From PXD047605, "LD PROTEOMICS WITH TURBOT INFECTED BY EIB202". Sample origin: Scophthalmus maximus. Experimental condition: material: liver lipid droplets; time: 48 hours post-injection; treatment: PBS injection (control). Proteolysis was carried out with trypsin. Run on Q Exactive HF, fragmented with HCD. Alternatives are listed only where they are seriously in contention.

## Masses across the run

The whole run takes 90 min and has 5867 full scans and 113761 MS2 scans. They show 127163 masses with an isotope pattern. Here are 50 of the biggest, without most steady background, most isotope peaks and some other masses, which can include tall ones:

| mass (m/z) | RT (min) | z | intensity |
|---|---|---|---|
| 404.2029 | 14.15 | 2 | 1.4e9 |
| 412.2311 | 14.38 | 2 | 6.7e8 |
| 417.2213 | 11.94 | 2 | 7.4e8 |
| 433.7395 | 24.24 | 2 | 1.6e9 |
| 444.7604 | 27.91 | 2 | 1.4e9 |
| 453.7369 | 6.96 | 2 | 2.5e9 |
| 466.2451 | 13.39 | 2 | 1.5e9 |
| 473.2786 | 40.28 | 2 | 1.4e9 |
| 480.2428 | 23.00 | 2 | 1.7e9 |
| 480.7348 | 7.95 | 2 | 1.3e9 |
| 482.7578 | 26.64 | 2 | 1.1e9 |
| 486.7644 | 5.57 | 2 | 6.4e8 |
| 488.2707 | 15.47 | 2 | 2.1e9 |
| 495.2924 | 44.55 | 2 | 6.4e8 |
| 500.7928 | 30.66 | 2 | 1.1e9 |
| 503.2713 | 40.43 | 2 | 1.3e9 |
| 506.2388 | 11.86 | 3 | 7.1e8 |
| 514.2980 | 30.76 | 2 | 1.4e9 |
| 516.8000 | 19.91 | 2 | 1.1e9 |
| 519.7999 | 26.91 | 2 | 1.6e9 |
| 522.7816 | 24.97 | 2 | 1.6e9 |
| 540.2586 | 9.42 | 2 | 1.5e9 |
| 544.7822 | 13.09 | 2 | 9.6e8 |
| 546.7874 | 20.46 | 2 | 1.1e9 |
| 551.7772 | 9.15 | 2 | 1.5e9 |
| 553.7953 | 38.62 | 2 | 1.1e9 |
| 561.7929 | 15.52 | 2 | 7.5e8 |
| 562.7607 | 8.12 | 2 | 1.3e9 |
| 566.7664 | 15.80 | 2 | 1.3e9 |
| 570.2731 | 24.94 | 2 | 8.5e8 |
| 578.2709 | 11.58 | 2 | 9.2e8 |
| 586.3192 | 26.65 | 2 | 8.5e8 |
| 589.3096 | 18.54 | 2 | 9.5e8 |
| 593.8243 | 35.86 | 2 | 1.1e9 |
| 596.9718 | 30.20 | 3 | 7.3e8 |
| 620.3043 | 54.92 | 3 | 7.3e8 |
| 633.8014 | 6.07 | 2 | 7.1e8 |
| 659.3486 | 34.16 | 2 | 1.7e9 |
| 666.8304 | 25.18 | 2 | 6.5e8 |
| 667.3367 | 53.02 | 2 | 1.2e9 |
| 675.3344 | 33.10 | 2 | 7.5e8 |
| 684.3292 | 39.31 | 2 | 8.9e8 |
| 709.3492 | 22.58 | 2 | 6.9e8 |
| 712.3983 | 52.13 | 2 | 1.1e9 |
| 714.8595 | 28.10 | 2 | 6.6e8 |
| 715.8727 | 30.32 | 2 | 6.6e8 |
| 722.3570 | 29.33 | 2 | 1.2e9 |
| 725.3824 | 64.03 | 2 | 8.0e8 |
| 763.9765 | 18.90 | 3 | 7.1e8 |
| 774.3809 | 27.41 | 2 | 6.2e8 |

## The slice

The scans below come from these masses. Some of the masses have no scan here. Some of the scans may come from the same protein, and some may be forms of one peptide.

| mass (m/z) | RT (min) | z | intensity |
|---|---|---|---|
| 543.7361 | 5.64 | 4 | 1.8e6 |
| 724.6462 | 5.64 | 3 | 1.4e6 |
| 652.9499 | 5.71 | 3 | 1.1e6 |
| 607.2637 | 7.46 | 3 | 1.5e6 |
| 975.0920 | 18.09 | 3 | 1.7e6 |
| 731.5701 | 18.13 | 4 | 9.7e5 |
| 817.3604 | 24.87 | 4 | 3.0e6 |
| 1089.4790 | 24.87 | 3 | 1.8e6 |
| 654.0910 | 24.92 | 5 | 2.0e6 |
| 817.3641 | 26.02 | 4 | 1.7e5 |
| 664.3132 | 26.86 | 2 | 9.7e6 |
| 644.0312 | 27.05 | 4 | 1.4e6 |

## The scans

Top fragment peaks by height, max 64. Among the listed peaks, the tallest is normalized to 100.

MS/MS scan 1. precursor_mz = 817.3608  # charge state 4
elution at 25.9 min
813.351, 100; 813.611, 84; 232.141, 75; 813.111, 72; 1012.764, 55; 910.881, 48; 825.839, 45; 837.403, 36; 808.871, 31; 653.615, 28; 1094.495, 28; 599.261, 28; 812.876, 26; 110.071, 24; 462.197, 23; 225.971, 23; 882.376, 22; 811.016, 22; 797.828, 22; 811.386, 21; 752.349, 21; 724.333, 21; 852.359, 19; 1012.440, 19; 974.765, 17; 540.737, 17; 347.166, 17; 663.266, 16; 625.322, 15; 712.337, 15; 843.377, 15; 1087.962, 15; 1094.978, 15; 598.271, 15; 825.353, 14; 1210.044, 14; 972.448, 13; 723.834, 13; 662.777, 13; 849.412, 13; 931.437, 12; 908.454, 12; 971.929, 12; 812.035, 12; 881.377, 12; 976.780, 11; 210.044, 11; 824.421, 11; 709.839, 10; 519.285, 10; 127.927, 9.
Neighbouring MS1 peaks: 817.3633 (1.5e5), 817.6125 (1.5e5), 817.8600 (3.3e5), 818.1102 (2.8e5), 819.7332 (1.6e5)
Annotation: 232.14 [y_2 +GR]; 347.17 [y_3 +D]; 462.20 [y_4 +N[Deamidated]]; 599.26 [y_5 +H]; 712.34 [y_6 +L]; 849.41 [y_7 +H]; 540.74 [y_9++ +C[Carbamidomethyl]A]; 662.78 [y_11++ +ED]; 825.84 [y_15++]; 882.38 [y_16++ +L]; 910.88 [y_17++ +G]; 881.38 [y_24+++]; 625.32 [b_5]; 837.40 [b_7 +PD]; 908.45 [b_8 +A]; 1094.50 [b_9 +W]; 723.83 [b_12++ +TNH]; 752.35 [b_13++ +G]; 852.36 [b_23+++]; 1012.44 [b_27+++]; 813.11 [precursor-NH3++++]; 110.07 [imm(H)]; 724.33 [b_12++ M+1]
Ranking:
1) WRPGQPDAWTNHGLGPGDEDC[Carbamidomethyl]AHLHN[Deamidated]DGR	98%
From: Putative C-type lectin domain family 10 member A-like (SMAX5B_004486, A0A2U9B070)

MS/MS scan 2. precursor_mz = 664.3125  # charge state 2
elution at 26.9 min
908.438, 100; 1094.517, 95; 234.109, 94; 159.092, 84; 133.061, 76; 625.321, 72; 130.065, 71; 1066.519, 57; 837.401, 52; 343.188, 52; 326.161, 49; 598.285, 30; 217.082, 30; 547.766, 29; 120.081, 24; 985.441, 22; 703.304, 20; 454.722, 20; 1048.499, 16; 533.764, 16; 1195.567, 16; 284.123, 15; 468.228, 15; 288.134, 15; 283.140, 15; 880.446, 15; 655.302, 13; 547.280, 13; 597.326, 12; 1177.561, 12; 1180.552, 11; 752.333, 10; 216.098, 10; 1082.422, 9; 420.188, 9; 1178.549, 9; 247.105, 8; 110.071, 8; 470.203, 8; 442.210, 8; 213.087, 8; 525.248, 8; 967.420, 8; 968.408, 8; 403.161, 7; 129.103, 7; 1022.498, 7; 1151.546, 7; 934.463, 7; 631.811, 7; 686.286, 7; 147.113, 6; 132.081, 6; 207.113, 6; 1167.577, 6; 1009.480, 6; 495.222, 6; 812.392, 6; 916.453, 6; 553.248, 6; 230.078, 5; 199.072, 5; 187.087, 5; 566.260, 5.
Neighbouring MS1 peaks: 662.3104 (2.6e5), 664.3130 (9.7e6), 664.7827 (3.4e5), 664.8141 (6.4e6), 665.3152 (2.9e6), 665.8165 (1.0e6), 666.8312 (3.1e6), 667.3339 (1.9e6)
Relative to scan 1, the neutral mass is about 1938.80 Da lighter. Recurring here: that scan's b_5, b_7, b_8 and b_9.
Annotation: 133.06 [y_1 +N]; 234.11 [y_2 +T]; 420.19 [y_3 +W]; 703.30 [y_6 +PDA]; 985.44 [y_9 +PGQ]; 343.19 [b_2 +WR]; 625.32 [b_5 +PGQ]; 837.40 [b_7 +PD]; 908.44 [b_8 +A]; 454.72 [b_8++]; 1094.52 [b_9 +W]; 547.77 [b_9++]; 1195.57 [b_10 +T]; 598.29 [b_10++]; 216.10 [y_2-H2O]; 217.08 [y_2-NH3]; 403.16 [y_3-NH3]; 967.42 [y_9-H2O]; 968.41 [y_9-NH3]; 326.16 [b_2-NH3]; 1177.56 [b_10-H2O]; 1178.55 [b_10-NH3]; 597.33 [a_5]; 880.45 [a_8]; 1066.52 [a_9]; 1167.58 [a_10]; 655.30 [precursor-H2O++]; 213.09 [PD internal]; 283.14 [PGQ internal]; 284.12 [PDA internal]; 288.13 [WT internal]; 470.20 [PDAW internal]; 495.22 [PGQPD internal]; 566.26 [PGQPDA internal]; 159.09 [imm(W)]
Ranking:
1) WRPGQPDAWTN	99%
From: Putative C-type lectin domain family 10 member A-like (SMAX5B_004486, A0A2U9B070)

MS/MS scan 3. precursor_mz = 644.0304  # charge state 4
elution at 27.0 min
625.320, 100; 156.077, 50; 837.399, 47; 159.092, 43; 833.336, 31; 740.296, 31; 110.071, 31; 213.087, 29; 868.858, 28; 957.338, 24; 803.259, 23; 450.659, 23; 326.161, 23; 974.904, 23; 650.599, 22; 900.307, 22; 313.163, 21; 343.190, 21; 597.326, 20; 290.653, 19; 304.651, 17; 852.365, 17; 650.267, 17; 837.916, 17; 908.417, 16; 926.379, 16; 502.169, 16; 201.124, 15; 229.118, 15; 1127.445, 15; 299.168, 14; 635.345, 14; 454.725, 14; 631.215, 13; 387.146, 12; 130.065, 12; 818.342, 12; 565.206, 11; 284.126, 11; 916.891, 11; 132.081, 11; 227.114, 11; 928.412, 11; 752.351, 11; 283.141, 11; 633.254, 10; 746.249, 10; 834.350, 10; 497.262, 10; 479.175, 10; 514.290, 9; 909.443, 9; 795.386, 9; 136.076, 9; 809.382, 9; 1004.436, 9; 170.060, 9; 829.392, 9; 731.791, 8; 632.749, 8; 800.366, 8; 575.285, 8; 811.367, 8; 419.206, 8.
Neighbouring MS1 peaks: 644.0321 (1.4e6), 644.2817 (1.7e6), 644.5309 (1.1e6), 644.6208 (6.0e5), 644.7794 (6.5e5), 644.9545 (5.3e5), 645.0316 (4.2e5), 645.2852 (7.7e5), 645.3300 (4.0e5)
Relative to scan 2, the neutral mass is about 1245.48 Da heavier. Shared peaks include scan 2's b_2, b_5, b_7 and b_8++.
Annotation: 156.08 [y_1 +H]; 227.11 [y_2 +A]; 387.15 [y_3 +C[Carbamidomethyl]]; 502.17 [y_4 +D]; 631.22 [y_5 +E]; 746.25 [y_6 +D]; 803.26 [y_7 +G]; 900.31 [y_8 +P]; 450.66 [y_8++]; 957.34 [y_9 +G]; 479.18 [y_9++]; 1127.45 [y_11 +GL]; 632.75 [y_12++ +H]; 740.30 [y_14++ +TN]; 833.34 [y_15++ +W]; 868.86 [y_16++ +A]; 926.38 [y_17++ +D]; 974.90 [y_18++ +P]; 650.27 [y_18+++]; 343.19 [b_2 +WR]; 497.26 [b_4 +PG]; 625.32 [b_5 +Q]; 313.16 [b_5++]; 837.40 [b_7 +PD]; 419.21 [b_7++]; 454.73 [b_8++ +A]; 752.35 [b_13++]; 731.79 [y_14-NH3++]; 326.16 [b_2-NH3]; 304.65 [b_5-NH3++]; 800.37 [b_14-NH3++]; 597.33 [a_5]; 213.09 [PD internal]; 283.14 [PGQ internal]; 284.13 [PDA internal]; 110.07 [imm(H)]; 159.09 [imm(W)]; 633.25 [y_12++ M+1]; 650.60 [y_18+++ M+1]
Ranking:
1) WRPGQPDAWTNHGLGPGDEDC[Carbamidomethyl]AH	99%
From: Putative C-type lectin domain family 10 member A-like (SMAX5B_004486, A0A2U9B070)

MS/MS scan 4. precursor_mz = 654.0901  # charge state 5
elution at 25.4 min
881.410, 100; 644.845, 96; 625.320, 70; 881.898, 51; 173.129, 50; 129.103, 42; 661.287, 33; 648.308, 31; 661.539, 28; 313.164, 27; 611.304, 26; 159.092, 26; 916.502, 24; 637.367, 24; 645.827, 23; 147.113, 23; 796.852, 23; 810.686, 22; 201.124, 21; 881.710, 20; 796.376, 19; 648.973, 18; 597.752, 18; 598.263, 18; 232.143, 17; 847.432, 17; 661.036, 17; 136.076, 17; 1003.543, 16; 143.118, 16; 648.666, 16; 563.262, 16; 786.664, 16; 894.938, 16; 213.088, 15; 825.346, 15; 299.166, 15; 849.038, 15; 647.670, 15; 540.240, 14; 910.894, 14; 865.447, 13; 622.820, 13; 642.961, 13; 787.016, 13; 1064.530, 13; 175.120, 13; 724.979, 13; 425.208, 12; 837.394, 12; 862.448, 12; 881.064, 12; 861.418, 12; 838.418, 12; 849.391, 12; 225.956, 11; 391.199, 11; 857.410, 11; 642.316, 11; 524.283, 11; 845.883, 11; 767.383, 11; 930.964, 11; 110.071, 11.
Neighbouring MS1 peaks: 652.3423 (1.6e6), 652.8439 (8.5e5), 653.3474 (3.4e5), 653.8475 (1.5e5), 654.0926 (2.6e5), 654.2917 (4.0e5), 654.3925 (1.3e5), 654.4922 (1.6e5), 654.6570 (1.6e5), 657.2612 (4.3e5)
Same neutral mass as scan 1, at another charge. A modification may sit on another residue here, which would move the fragments between the two sites. Recurring here: scan 1's b_5, b_7 and y_2.
Annotation: 175.12 [y_1 +R]; 232.14 [y_2 +G]; 598.26 [y_5 +HND]; 540.24 [y_9++]; 597.75 [y_10++ +D]; 825.35 [y_15++]; 881.90 [y_16++ +L]; 724.98 [y_20+++]; 787.02 [y_21+++ +W]; 810.69 [y_22+++ +A]; 849.04 [y_23+++ +D]; 625.32 [b_5]; 313.16 [b_5++]; 837.39 [b_7 +PD]; 110.07 [imm(H)]; 159.09 [imm(W)]
Ranking:
1) WRPGQPDAWTN[Deamidated]HGLGPGDEDC[Carbamidomethyl]AHLHNDGR	50%
2) WRPGQPDAWTNHGLGPGDEDC[Carbamidomethyl]AHLHN[Deamidated]DGR	15%
3) WRPGQPDAWTNHGLGPGDEDC[Carbamidomethyl]AHLHNDGR as its M+1 isotope	5%
From: Putative C-type lectin domain family 10 member A-like (SMAX5B_004486, A0A2U9B070), if the peptide is right

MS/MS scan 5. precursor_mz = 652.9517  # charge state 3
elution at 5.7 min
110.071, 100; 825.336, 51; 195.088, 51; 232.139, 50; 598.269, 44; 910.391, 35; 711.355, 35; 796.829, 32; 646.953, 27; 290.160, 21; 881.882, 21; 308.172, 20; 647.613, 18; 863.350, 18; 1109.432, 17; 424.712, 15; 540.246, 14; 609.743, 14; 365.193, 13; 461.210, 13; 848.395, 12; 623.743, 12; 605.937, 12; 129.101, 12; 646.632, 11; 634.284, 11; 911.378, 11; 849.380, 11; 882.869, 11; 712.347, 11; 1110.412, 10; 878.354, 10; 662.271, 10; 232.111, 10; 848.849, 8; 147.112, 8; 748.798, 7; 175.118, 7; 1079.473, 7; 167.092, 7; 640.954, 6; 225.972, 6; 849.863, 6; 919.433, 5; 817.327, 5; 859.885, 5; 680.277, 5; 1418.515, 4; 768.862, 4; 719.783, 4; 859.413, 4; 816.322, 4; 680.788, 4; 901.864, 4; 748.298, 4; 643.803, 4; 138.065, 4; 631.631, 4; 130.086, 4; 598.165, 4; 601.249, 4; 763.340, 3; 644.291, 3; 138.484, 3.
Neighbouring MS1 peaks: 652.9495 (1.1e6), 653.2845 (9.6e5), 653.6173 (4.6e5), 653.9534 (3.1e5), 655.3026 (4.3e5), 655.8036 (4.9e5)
Annotation: 175.12 [y_1 +R]; 232.14 [y_2 +G]; 461.21 [y_4 +ND]; 598.27 [y_5 +H]; 711.36 [y_6 +L]; 424.71 [y_7++ +H]; 919.43 [y_8 +A]; 1079.47 [y_9 +C[Carbamidomethyl]]; 540.25 [y_9++]; 662.27 [y_11++ +ED]; 719.78 [y_12++ +D]; 748.30 [y_13++ +G]; 796.83 [y_14++ +P]; 825.34 [y_15++ +G]; 881.88 [y_16++ +L]; 910.39 [y_17++ +G]; 195.09 [b_2 +HG]; 308.17 [b_3 +L]; 365.19 [b_4 +G]; 634.28 [b_7 +PGD]; 763.34 [b_8 +E]; 878.35 [b_9 +D]; 1109.43 [b_11 +C[Carbamidomethyl]A]; 623.74 [b_12++ +H]; 863.35 [b_16++]; 816.32 [y_15-H2O++]; 901.86 [y_17-NH3++]; 290.16 [b_3-H2O]; 882.87 [b_17-H2O++]; 167.09 [a_2]; 646.95 [precursor-H2O+++]; 110.07 [imm(H)]
Ranking:
1) HGLGPGDEDC[Carbamidomethyl]AHLHNDGR	99%
From: Putative C-type lectin domain family 10 member A-like (SMAX5B_004486, A0A2U9B070)

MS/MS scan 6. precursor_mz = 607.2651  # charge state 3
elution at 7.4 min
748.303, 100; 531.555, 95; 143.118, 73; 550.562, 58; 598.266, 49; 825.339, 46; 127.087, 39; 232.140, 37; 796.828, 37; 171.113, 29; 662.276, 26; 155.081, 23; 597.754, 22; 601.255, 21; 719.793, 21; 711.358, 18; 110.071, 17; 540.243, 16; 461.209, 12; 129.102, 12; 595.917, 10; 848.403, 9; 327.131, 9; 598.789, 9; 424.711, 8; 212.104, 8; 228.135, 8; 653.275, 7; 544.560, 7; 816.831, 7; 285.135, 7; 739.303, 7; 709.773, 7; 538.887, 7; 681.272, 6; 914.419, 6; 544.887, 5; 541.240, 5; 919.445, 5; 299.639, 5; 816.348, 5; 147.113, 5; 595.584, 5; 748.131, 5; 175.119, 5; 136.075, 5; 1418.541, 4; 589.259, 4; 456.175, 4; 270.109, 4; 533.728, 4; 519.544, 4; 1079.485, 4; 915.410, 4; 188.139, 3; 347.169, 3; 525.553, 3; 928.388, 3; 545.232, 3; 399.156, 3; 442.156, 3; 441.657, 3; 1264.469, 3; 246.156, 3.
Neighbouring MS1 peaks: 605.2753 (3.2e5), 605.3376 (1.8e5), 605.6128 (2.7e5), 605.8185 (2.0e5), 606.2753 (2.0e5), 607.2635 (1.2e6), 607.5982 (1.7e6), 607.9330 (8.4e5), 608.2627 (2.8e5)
Against scan 5, the neutral mass is about 137.06 Da lighter. Shared peaks include scan 5's y_8, y_9, y_9++, y_11++, y_12++, y_13++, y_14++ and y_15++. Shifted by that mass: that scan's b_3 to 171.11 (b_2 here), b_4 to 228.14 (b_3 here).
Annotation: 175.12 [y_1 +R]; 232.14 [y_2 +G]; 347.17 [y_3 +D]; 461.21 [y_4 +N]; 598.27 [y_5 +H]; 299.64 [y_5++]; 711.36 [y_6 +L]; 848.40 [y_7 +H]; 424.71 [y_7++]; 919.45 [y_8 +A]; 1079.49 [y_9 +C[Carbamidomethyl]]; 540.24 [y_9++]; 597.75 [y_10++ +D]; 662.28 [y_11++ +E]; 719.79 [y_12++ +D]; 748.30 [y_13++ +G]; 796.83 [y_14++ +P]; 531.56 [y_14+++]; 825.34 [y_15++ +G]; 550.56 [y_15+++]; 171.11 [b_2 +GL]; 228.14 [b_3 +G]; 653.28 [y_11-H2O++]; 739.30 [y_13-H2O++]; 816.35 [y_15-H2O++]; 816.83 [y_15-NH3++]; 143.12 [a_2]; 601.26 [precursor-H2O+++]; 127.09 [GP-CO internal]; 155.08 [GP internal]; 212.10 [GPG internal]; 270.11 [PGD internal]; 327.13 [GPGD internal]; 110.07 [imm(H)]
Ranking:
1) GLGPGDEDC[Carbamidomethyl]AHLHNDGR	99%
From: Putative C-type lectin domain family 10 member A-like (SMAX5B_004486, A0A2U9B070)

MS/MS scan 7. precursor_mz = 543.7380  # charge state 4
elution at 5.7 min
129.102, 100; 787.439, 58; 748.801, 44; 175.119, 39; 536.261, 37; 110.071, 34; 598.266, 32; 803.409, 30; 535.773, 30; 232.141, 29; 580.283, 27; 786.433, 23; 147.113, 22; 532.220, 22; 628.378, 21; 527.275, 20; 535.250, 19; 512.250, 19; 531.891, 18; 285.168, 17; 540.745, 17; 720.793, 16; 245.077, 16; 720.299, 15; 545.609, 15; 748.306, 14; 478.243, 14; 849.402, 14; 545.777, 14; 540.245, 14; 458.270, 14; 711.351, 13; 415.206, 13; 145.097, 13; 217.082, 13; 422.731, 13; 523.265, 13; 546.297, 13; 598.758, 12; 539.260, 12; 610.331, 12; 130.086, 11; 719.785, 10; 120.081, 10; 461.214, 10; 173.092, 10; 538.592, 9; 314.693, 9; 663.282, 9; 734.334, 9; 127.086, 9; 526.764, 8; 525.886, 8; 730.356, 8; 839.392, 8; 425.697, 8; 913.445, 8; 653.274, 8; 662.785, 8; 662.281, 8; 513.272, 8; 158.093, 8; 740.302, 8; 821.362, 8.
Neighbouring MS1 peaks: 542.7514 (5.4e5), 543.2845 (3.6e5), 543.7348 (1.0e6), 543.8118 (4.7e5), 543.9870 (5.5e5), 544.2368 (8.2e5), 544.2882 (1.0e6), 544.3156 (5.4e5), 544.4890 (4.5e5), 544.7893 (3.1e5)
Against scan 5, the neutral mass is about 215.09 Da heavier. Recurring here: scan 5's y_2, y_4, y_5, y_6, y_9++, y_11++, y_12++ and y_13++. Shifted by that mass: that scan's b_3 to 523.27 (b_5 here), b_4 to 580.28 (b_6 here).
Annotation: 175.12 [y_1 +R]; 232.14 [y_2 +G]; 461.21 [y_4 +ND]; 598.27 [y_5 +H]; 711.35 [y_6 +L]; 540.25 [y_9++ +C[Carbamidomethyl]AH]; 662.28 [y_11++ +ED]; 719.79 [y_12++ +D]; 748.31 [y_13++ +G]; 523.27 [b_5]; 580.28 [b_6 +G]; 849.40 [b_9 +PGD]; 158.09 [y_1-NH3]; 653.27 [y_11-H2O++]; 110.07 [imm(H)]; 540.75 [y_9++ M+1]; 662.79 [y_11++ M+1]; 663.28 [y_11++ M+2]
Ranking:
1) TNHGLGPGDEDC[Carbamidomethyl]AHLHNDGR	99%
From: Putative C-type lectin domain family 10 member A-like (SMAX5B_004486, A0A2U9B070)

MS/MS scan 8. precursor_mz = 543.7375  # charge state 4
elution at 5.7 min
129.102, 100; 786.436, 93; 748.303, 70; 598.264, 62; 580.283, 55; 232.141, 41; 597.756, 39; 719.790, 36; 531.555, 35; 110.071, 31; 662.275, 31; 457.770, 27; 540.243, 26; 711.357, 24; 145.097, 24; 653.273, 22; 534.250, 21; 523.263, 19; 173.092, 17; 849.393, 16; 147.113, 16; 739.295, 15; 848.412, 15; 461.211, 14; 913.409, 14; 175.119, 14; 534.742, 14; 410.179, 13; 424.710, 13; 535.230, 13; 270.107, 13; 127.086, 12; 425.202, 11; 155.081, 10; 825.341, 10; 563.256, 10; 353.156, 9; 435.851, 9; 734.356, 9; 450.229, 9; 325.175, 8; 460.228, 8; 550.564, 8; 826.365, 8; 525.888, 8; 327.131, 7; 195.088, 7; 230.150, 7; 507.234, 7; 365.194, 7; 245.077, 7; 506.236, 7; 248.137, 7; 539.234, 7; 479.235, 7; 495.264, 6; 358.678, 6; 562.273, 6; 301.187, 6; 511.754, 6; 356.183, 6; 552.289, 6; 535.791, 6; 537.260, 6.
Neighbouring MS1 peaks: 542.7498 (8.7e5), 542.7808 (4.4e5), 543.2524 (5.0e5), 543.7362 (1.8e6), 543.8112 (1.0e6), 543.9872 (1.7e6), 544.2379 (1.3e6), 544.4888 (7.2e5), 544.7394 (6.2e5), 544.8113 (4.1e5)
Same precursor as scan 7 and at about the same time. Shared peaks include that scan's y_2, y_4, y_5, y_6, y_9++, y_11++, y_12++ and y_13++.
Annotation: 175.12 [y_1 +R]; 232.14 [y_2 +G]; 461.21 [y_4 +ND]; 598.26 [y_5 +H]; 711.36 [y_6 +L]; 356.18 [y_6++]; 848.41 [y_7 +H]; 424.71 [y_7++]; 460.23 [y_8++ +A]; 540.24 [y_9++ +C[Carbamidomethyl]]; 597.76 [y_10++ +D]; 662.28 [y_11++ +E]; 719.79 [y_12++ +D]; 748.30 [y_13++ +G]; 531.56 [y_14+++ +P]; 825.34 [y_15++ +G]; 550.56 [y_15+++]; 353.16 [b_3 +TNH]; 410.18 [b_4 +G]; 523.26 [b_5 +L]; 580.28 [b_6 +G]; 734.36 [b_8 +PG]; 849.39 [b_9 +D]; 653.27 [y_11-H2O++]; 739.30 [y_13-H2O++]; 506.24 [b_5-NH3]; 562.27 [b_6-H2O]; 563.26 [b_6-NH3]; 358.68 [b_8-H2O++]; 495.26 [a_5]; 552.29 [a_6]; 539.23 [precursor-H2O++++]; 127.09 [GP-CO internal]; 155.08 [GP internal]; 195.09 [HG internal]; 245.08 [DE internal]; 270.11 [PGD internal]; 327.13 [GPGD internal]; 365.19 [LHN internal]; 110.07 [imm(H)]
Ranking:
1) TNHGLGPGDEDC[Carbamidomethyl]AHLHNDGR	99%
From: Putative C-type lectin domain family 10 member A-like (SMAX5B_004486, A0A2U9B070)

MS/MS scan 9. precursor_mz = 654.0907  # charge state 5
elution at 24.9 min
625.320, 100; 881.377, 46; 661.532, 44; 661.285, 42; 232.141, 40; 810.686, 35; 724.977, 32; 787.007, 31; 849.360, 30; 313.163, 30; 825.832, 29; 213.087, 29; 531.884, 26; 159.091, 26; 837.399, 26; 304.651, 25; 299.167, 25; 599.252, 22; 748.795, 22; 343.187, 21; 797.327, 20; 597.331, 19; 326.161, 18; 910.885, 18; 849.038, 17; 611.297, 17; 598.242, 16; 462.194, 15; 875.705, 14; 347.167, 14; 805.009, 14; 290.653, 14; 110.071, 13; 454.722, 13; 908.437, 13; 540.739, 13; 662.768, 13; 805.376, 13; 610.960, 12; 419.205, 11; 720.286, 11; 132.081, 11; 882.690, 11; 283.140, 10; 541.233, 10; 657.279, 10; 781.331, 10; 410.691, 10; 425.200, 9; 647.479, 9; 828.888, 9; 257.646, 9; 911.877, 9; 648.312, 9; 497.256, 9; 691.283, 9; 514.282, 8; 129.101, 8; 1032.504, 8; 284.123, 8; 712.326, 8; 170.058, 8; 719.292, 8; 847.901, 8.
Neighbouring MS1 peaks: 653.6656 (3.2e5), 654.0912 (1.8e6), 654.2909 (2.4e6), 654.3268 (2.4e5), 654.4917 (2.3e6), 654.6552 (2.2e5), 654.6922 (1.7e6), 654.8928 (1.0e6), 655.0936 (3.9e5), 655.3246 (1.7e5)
Same neutral mass as scan 1, at another charge. Recurring here: scan 1's y_4, y_5, y_6, y_9++, y_11++, y_15++, y_17++ and y_24+++.
Annotation: 232.14 [y_2 +GR]; 347.17 [y_3 +D]; 462.19 [y_4 +N[Deamidated]]; 599.25 [y_5 +H]; 712.33 [y_6 +L]; 425.20 [y_7++ +H]; 540.74 [y_9++ +C[Carbamidomethyl]A]; 598.24 [y_10++ +D]; 662.77 [y_11++ +E]; 720.29 [y_12++ +D]; 748.80 [y_13++ +G]; 797.33 [y_14++ +P]; 531.88 [y_14+++]; 825.83 [y_15++ +G]; 910.89 [y_17++ +GL]; 691.28 [y_19+++ +NH]; 724.98 [y_20+++ +T]; 787.01 [y_21+++ +W]; 810.69 [y_22+++ +A]; 849.04 [y_23+++ +D]; 881.38 [y_24+++ +P]; 343.19 [b_2 +WR]; 497.26 [b_4 +PG]; 625.32 [b_5 +Q]; 313.16 [b_5++]; 837.40 [b_7 +PD]; 419.21 [b_7++]; 908.44 [b_8 +A]; 454.72 [b_8++]; 648.31 [b_18+++]; 326.16 [b_2-NH3]; 304.65 [b_5-NH3++]; 410.69 [b_7-NH3++]; 828.89 [b_15-NH3++]; 213.09 [PD internal]; 283.14 [PGQ internal]; 284.12 [PDA internal]; 110.07 [imm(H)]; 159.09 [imm(W)]
Ranking:
1) WRPGQPDAWTNHGLGPGDEDC[Carbamidomethyl]AHLHN[Deamidated]DGR	99%
From: Putative C-type lectin domain family 10 member A-like (SMAX5B_004486, A0A2U9B070)

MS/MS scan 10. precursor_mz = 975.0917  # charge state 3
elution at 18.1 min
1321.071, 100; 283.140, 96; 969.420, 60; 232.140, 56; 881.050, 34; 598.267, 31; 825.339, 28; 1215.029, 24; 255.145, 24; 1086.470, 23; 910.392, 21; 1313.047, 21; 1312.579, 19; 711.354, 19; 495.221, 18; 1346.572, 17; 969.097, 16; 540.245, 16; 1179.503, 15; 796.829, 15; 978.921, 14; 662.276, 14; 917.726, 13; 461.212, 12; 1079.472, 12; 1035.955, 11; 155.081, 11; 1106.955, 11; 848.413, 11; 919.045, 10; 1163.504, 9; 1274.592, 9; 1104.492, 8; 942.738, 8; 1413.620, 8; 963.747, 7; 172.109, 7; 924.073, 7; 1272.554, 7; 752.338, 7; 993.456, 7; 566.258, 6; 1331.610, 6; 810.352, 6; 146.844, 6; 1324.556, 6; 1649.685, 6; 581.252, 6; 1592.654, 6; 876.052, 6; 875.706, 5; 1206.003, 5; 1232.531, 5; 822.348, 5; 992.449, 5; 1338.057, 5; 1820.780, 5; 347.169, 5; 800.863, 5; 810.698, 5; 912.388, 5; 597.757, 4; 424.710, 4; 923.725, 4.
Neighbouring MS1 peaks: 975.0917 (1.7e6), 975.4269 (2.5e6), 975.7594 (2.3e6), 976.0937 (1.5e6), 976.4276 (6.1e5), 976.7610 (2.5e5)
Compared with scan 7, this peptide measures about 751.33 Da heavier. Recurring here: scan 7's y_2, y_4, y_5, y_6, y_9++ and y_11++. Moved by the same mass: that scan's b_5 to 1274.59 (b_12 here), b_6 to 1331.61 (b_13 here).
Annotation: 232.14 [y_2 +GR]; 347.17 [y_3 +D]; 461.21 [y_4 +N]; 598.27 [y_5 +H]; 711.35 [y_6 +L]; 848.41 [y_7 +H]; 424.71 [y_7++]; 1079.47 [y_9 +C[Carbamidomethyl]A]; 540.25 [y_9++]; 597.76 [y_10++ +D]; 662.28 [y_11++ +E]; 1592.65 [y_14 +PGD]; 796.83 [y_14++]; 1649.69 [y_15 +G]; 825.34 [y_15++]; 910.39 [y_17++ +GL]; 978.92 [y_18++ +H]; 1035.96 [y_19++ +N]; 1086.47 [y_20++ +T]; 1179.50 [y_21++ +W]; 1215.03 [y_22++ +A]; 1272.55 [y_23++ +D]; 1321.07 [y_24++ +P]; 881.05 [y_24+++]; 1413.62 [y_26++ +GQ]; 942.74 [y_26+++]; 155.08 [b_2 +PG]; 283.14 [b_3 +Q]; 495.22 [b_5 +PD]; 566.26 [b_6 +A]; 752.34 [b_7 +W]; 1104.49 [b_10 +TNH]; 581.25 [b_11++ +G]; 1274.59 [b_12 +L]; 1331.61 [b_13 +G]; 800.86 [b_16++ +PGD]; 1106.96 [b_21++]; 1163.50 [b_22++ +L]; 1346.57 [b_25++ +HND]; 1338.06 [b_25-NH3++]; 255.15 [a_3]; 969.10 [precursor-H2O+++]; 969.42 [precursor-NH3+++]
Ranking:
1) PGQPDAWTNHGLGPGDEDC[Carbamidomethyl]AHLHNDGR	99%
From: Putative C-type lectin domain family 10 member A-like (SMAX5B_004486, A0A2U9B070)

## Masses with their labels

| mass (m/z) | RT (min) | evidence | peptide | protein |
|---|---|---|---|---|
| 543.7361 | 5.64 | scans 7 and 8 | TNHGLGPGDEDC[Carbamidomethyl]AHLHNDGR | Putative C-type lectin domain family 10 member A-like (A0A2U9B070) |
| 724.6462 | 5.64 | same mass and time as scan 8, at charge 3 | TNHGLGPGDEDC[Carbamidomethyl]AHLHNDGR | Putative C-type lectin domain family 10 member A-like (A0A2U9B070) |
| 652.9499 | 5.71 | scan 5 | HGLGPGDEDC[Carbamidomethyl]AHLHNDGR | Putative C-type lectin domain family 10 member A-like (A0A2U9B070) |
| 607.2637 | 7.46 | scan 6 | GLGPGDEDC[Carbamidomethyl]AHLHNDGR | Putative C-type lectin domain family 10 member A-like (A0A2U9B070) |
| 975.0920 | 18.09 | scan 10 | PGQPDAWTNHGLGPGDEDC[Carbamidomethyl]AHLHNDGR | Putative C-type lectin domain family 10 member A-like (A0A2U9B070) |
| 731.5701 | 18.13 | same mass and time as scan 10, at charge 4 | PGQPDAWTNHGLGPGDEDC[Carbamidomethyl]AHLHNDGR | Putative C-type lectin domain family 10 member A-like (A0A2U9B070) |
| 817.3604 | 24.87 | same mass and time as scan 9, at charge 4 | WRPGQPDAWTNHGLGPGDEDC[Carbamidomethyl]AHLHN[Deamidated]DGR | Putative C-type lectin domain family 10 member A-like (A0A2U9B070) |
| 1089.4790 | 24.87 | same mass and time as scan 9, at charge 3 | WRPGQPDAWTNHGLGPGDEDC[Carbamidomethyl]AHLHN[Deamidated]DGR | Putative C-type lectin domain family 10 member A-like (A0A2U9B070) |
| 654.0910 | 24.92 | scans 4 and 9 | WRPGQPDAWTNHGLGPGDEDC[Carbamidomethyl]AHLHN[Deamidated]DGR | Putative C-type lectin domain family 10 member A-like (A0A2U9B070) |
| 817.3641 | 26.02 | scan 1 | WRPGQPDAWTNHGLGPGDEDC[Carbamidomethyl]AHLHN[Deamidated]DGR | Putative C-type lectin domain family 10 member A-like (A0A2U9B070) |
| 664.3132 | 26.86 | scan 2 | WRPGQPDAWTN | Putative C-type lectin domain family 10 member A-like (A0A2U9B070) |
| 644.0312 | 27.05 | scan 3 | WRPGQPDAWTNHGLGPGDEDC[Carbamidomethyl]AH | Putative C-type lectin domain family 10 member A-like (A0A2U9B070) |

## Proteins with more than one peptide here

- Scans 1, 2, 3, 5, 6, 7, 8, 9 and 10: 7 peptides of Putative C-type lectin domain family 10 member A-like (SMAX5B_004486, A0A2U9B070). These scans cover residues 383-411 of its 432 residues. Scan 4 may belong here too.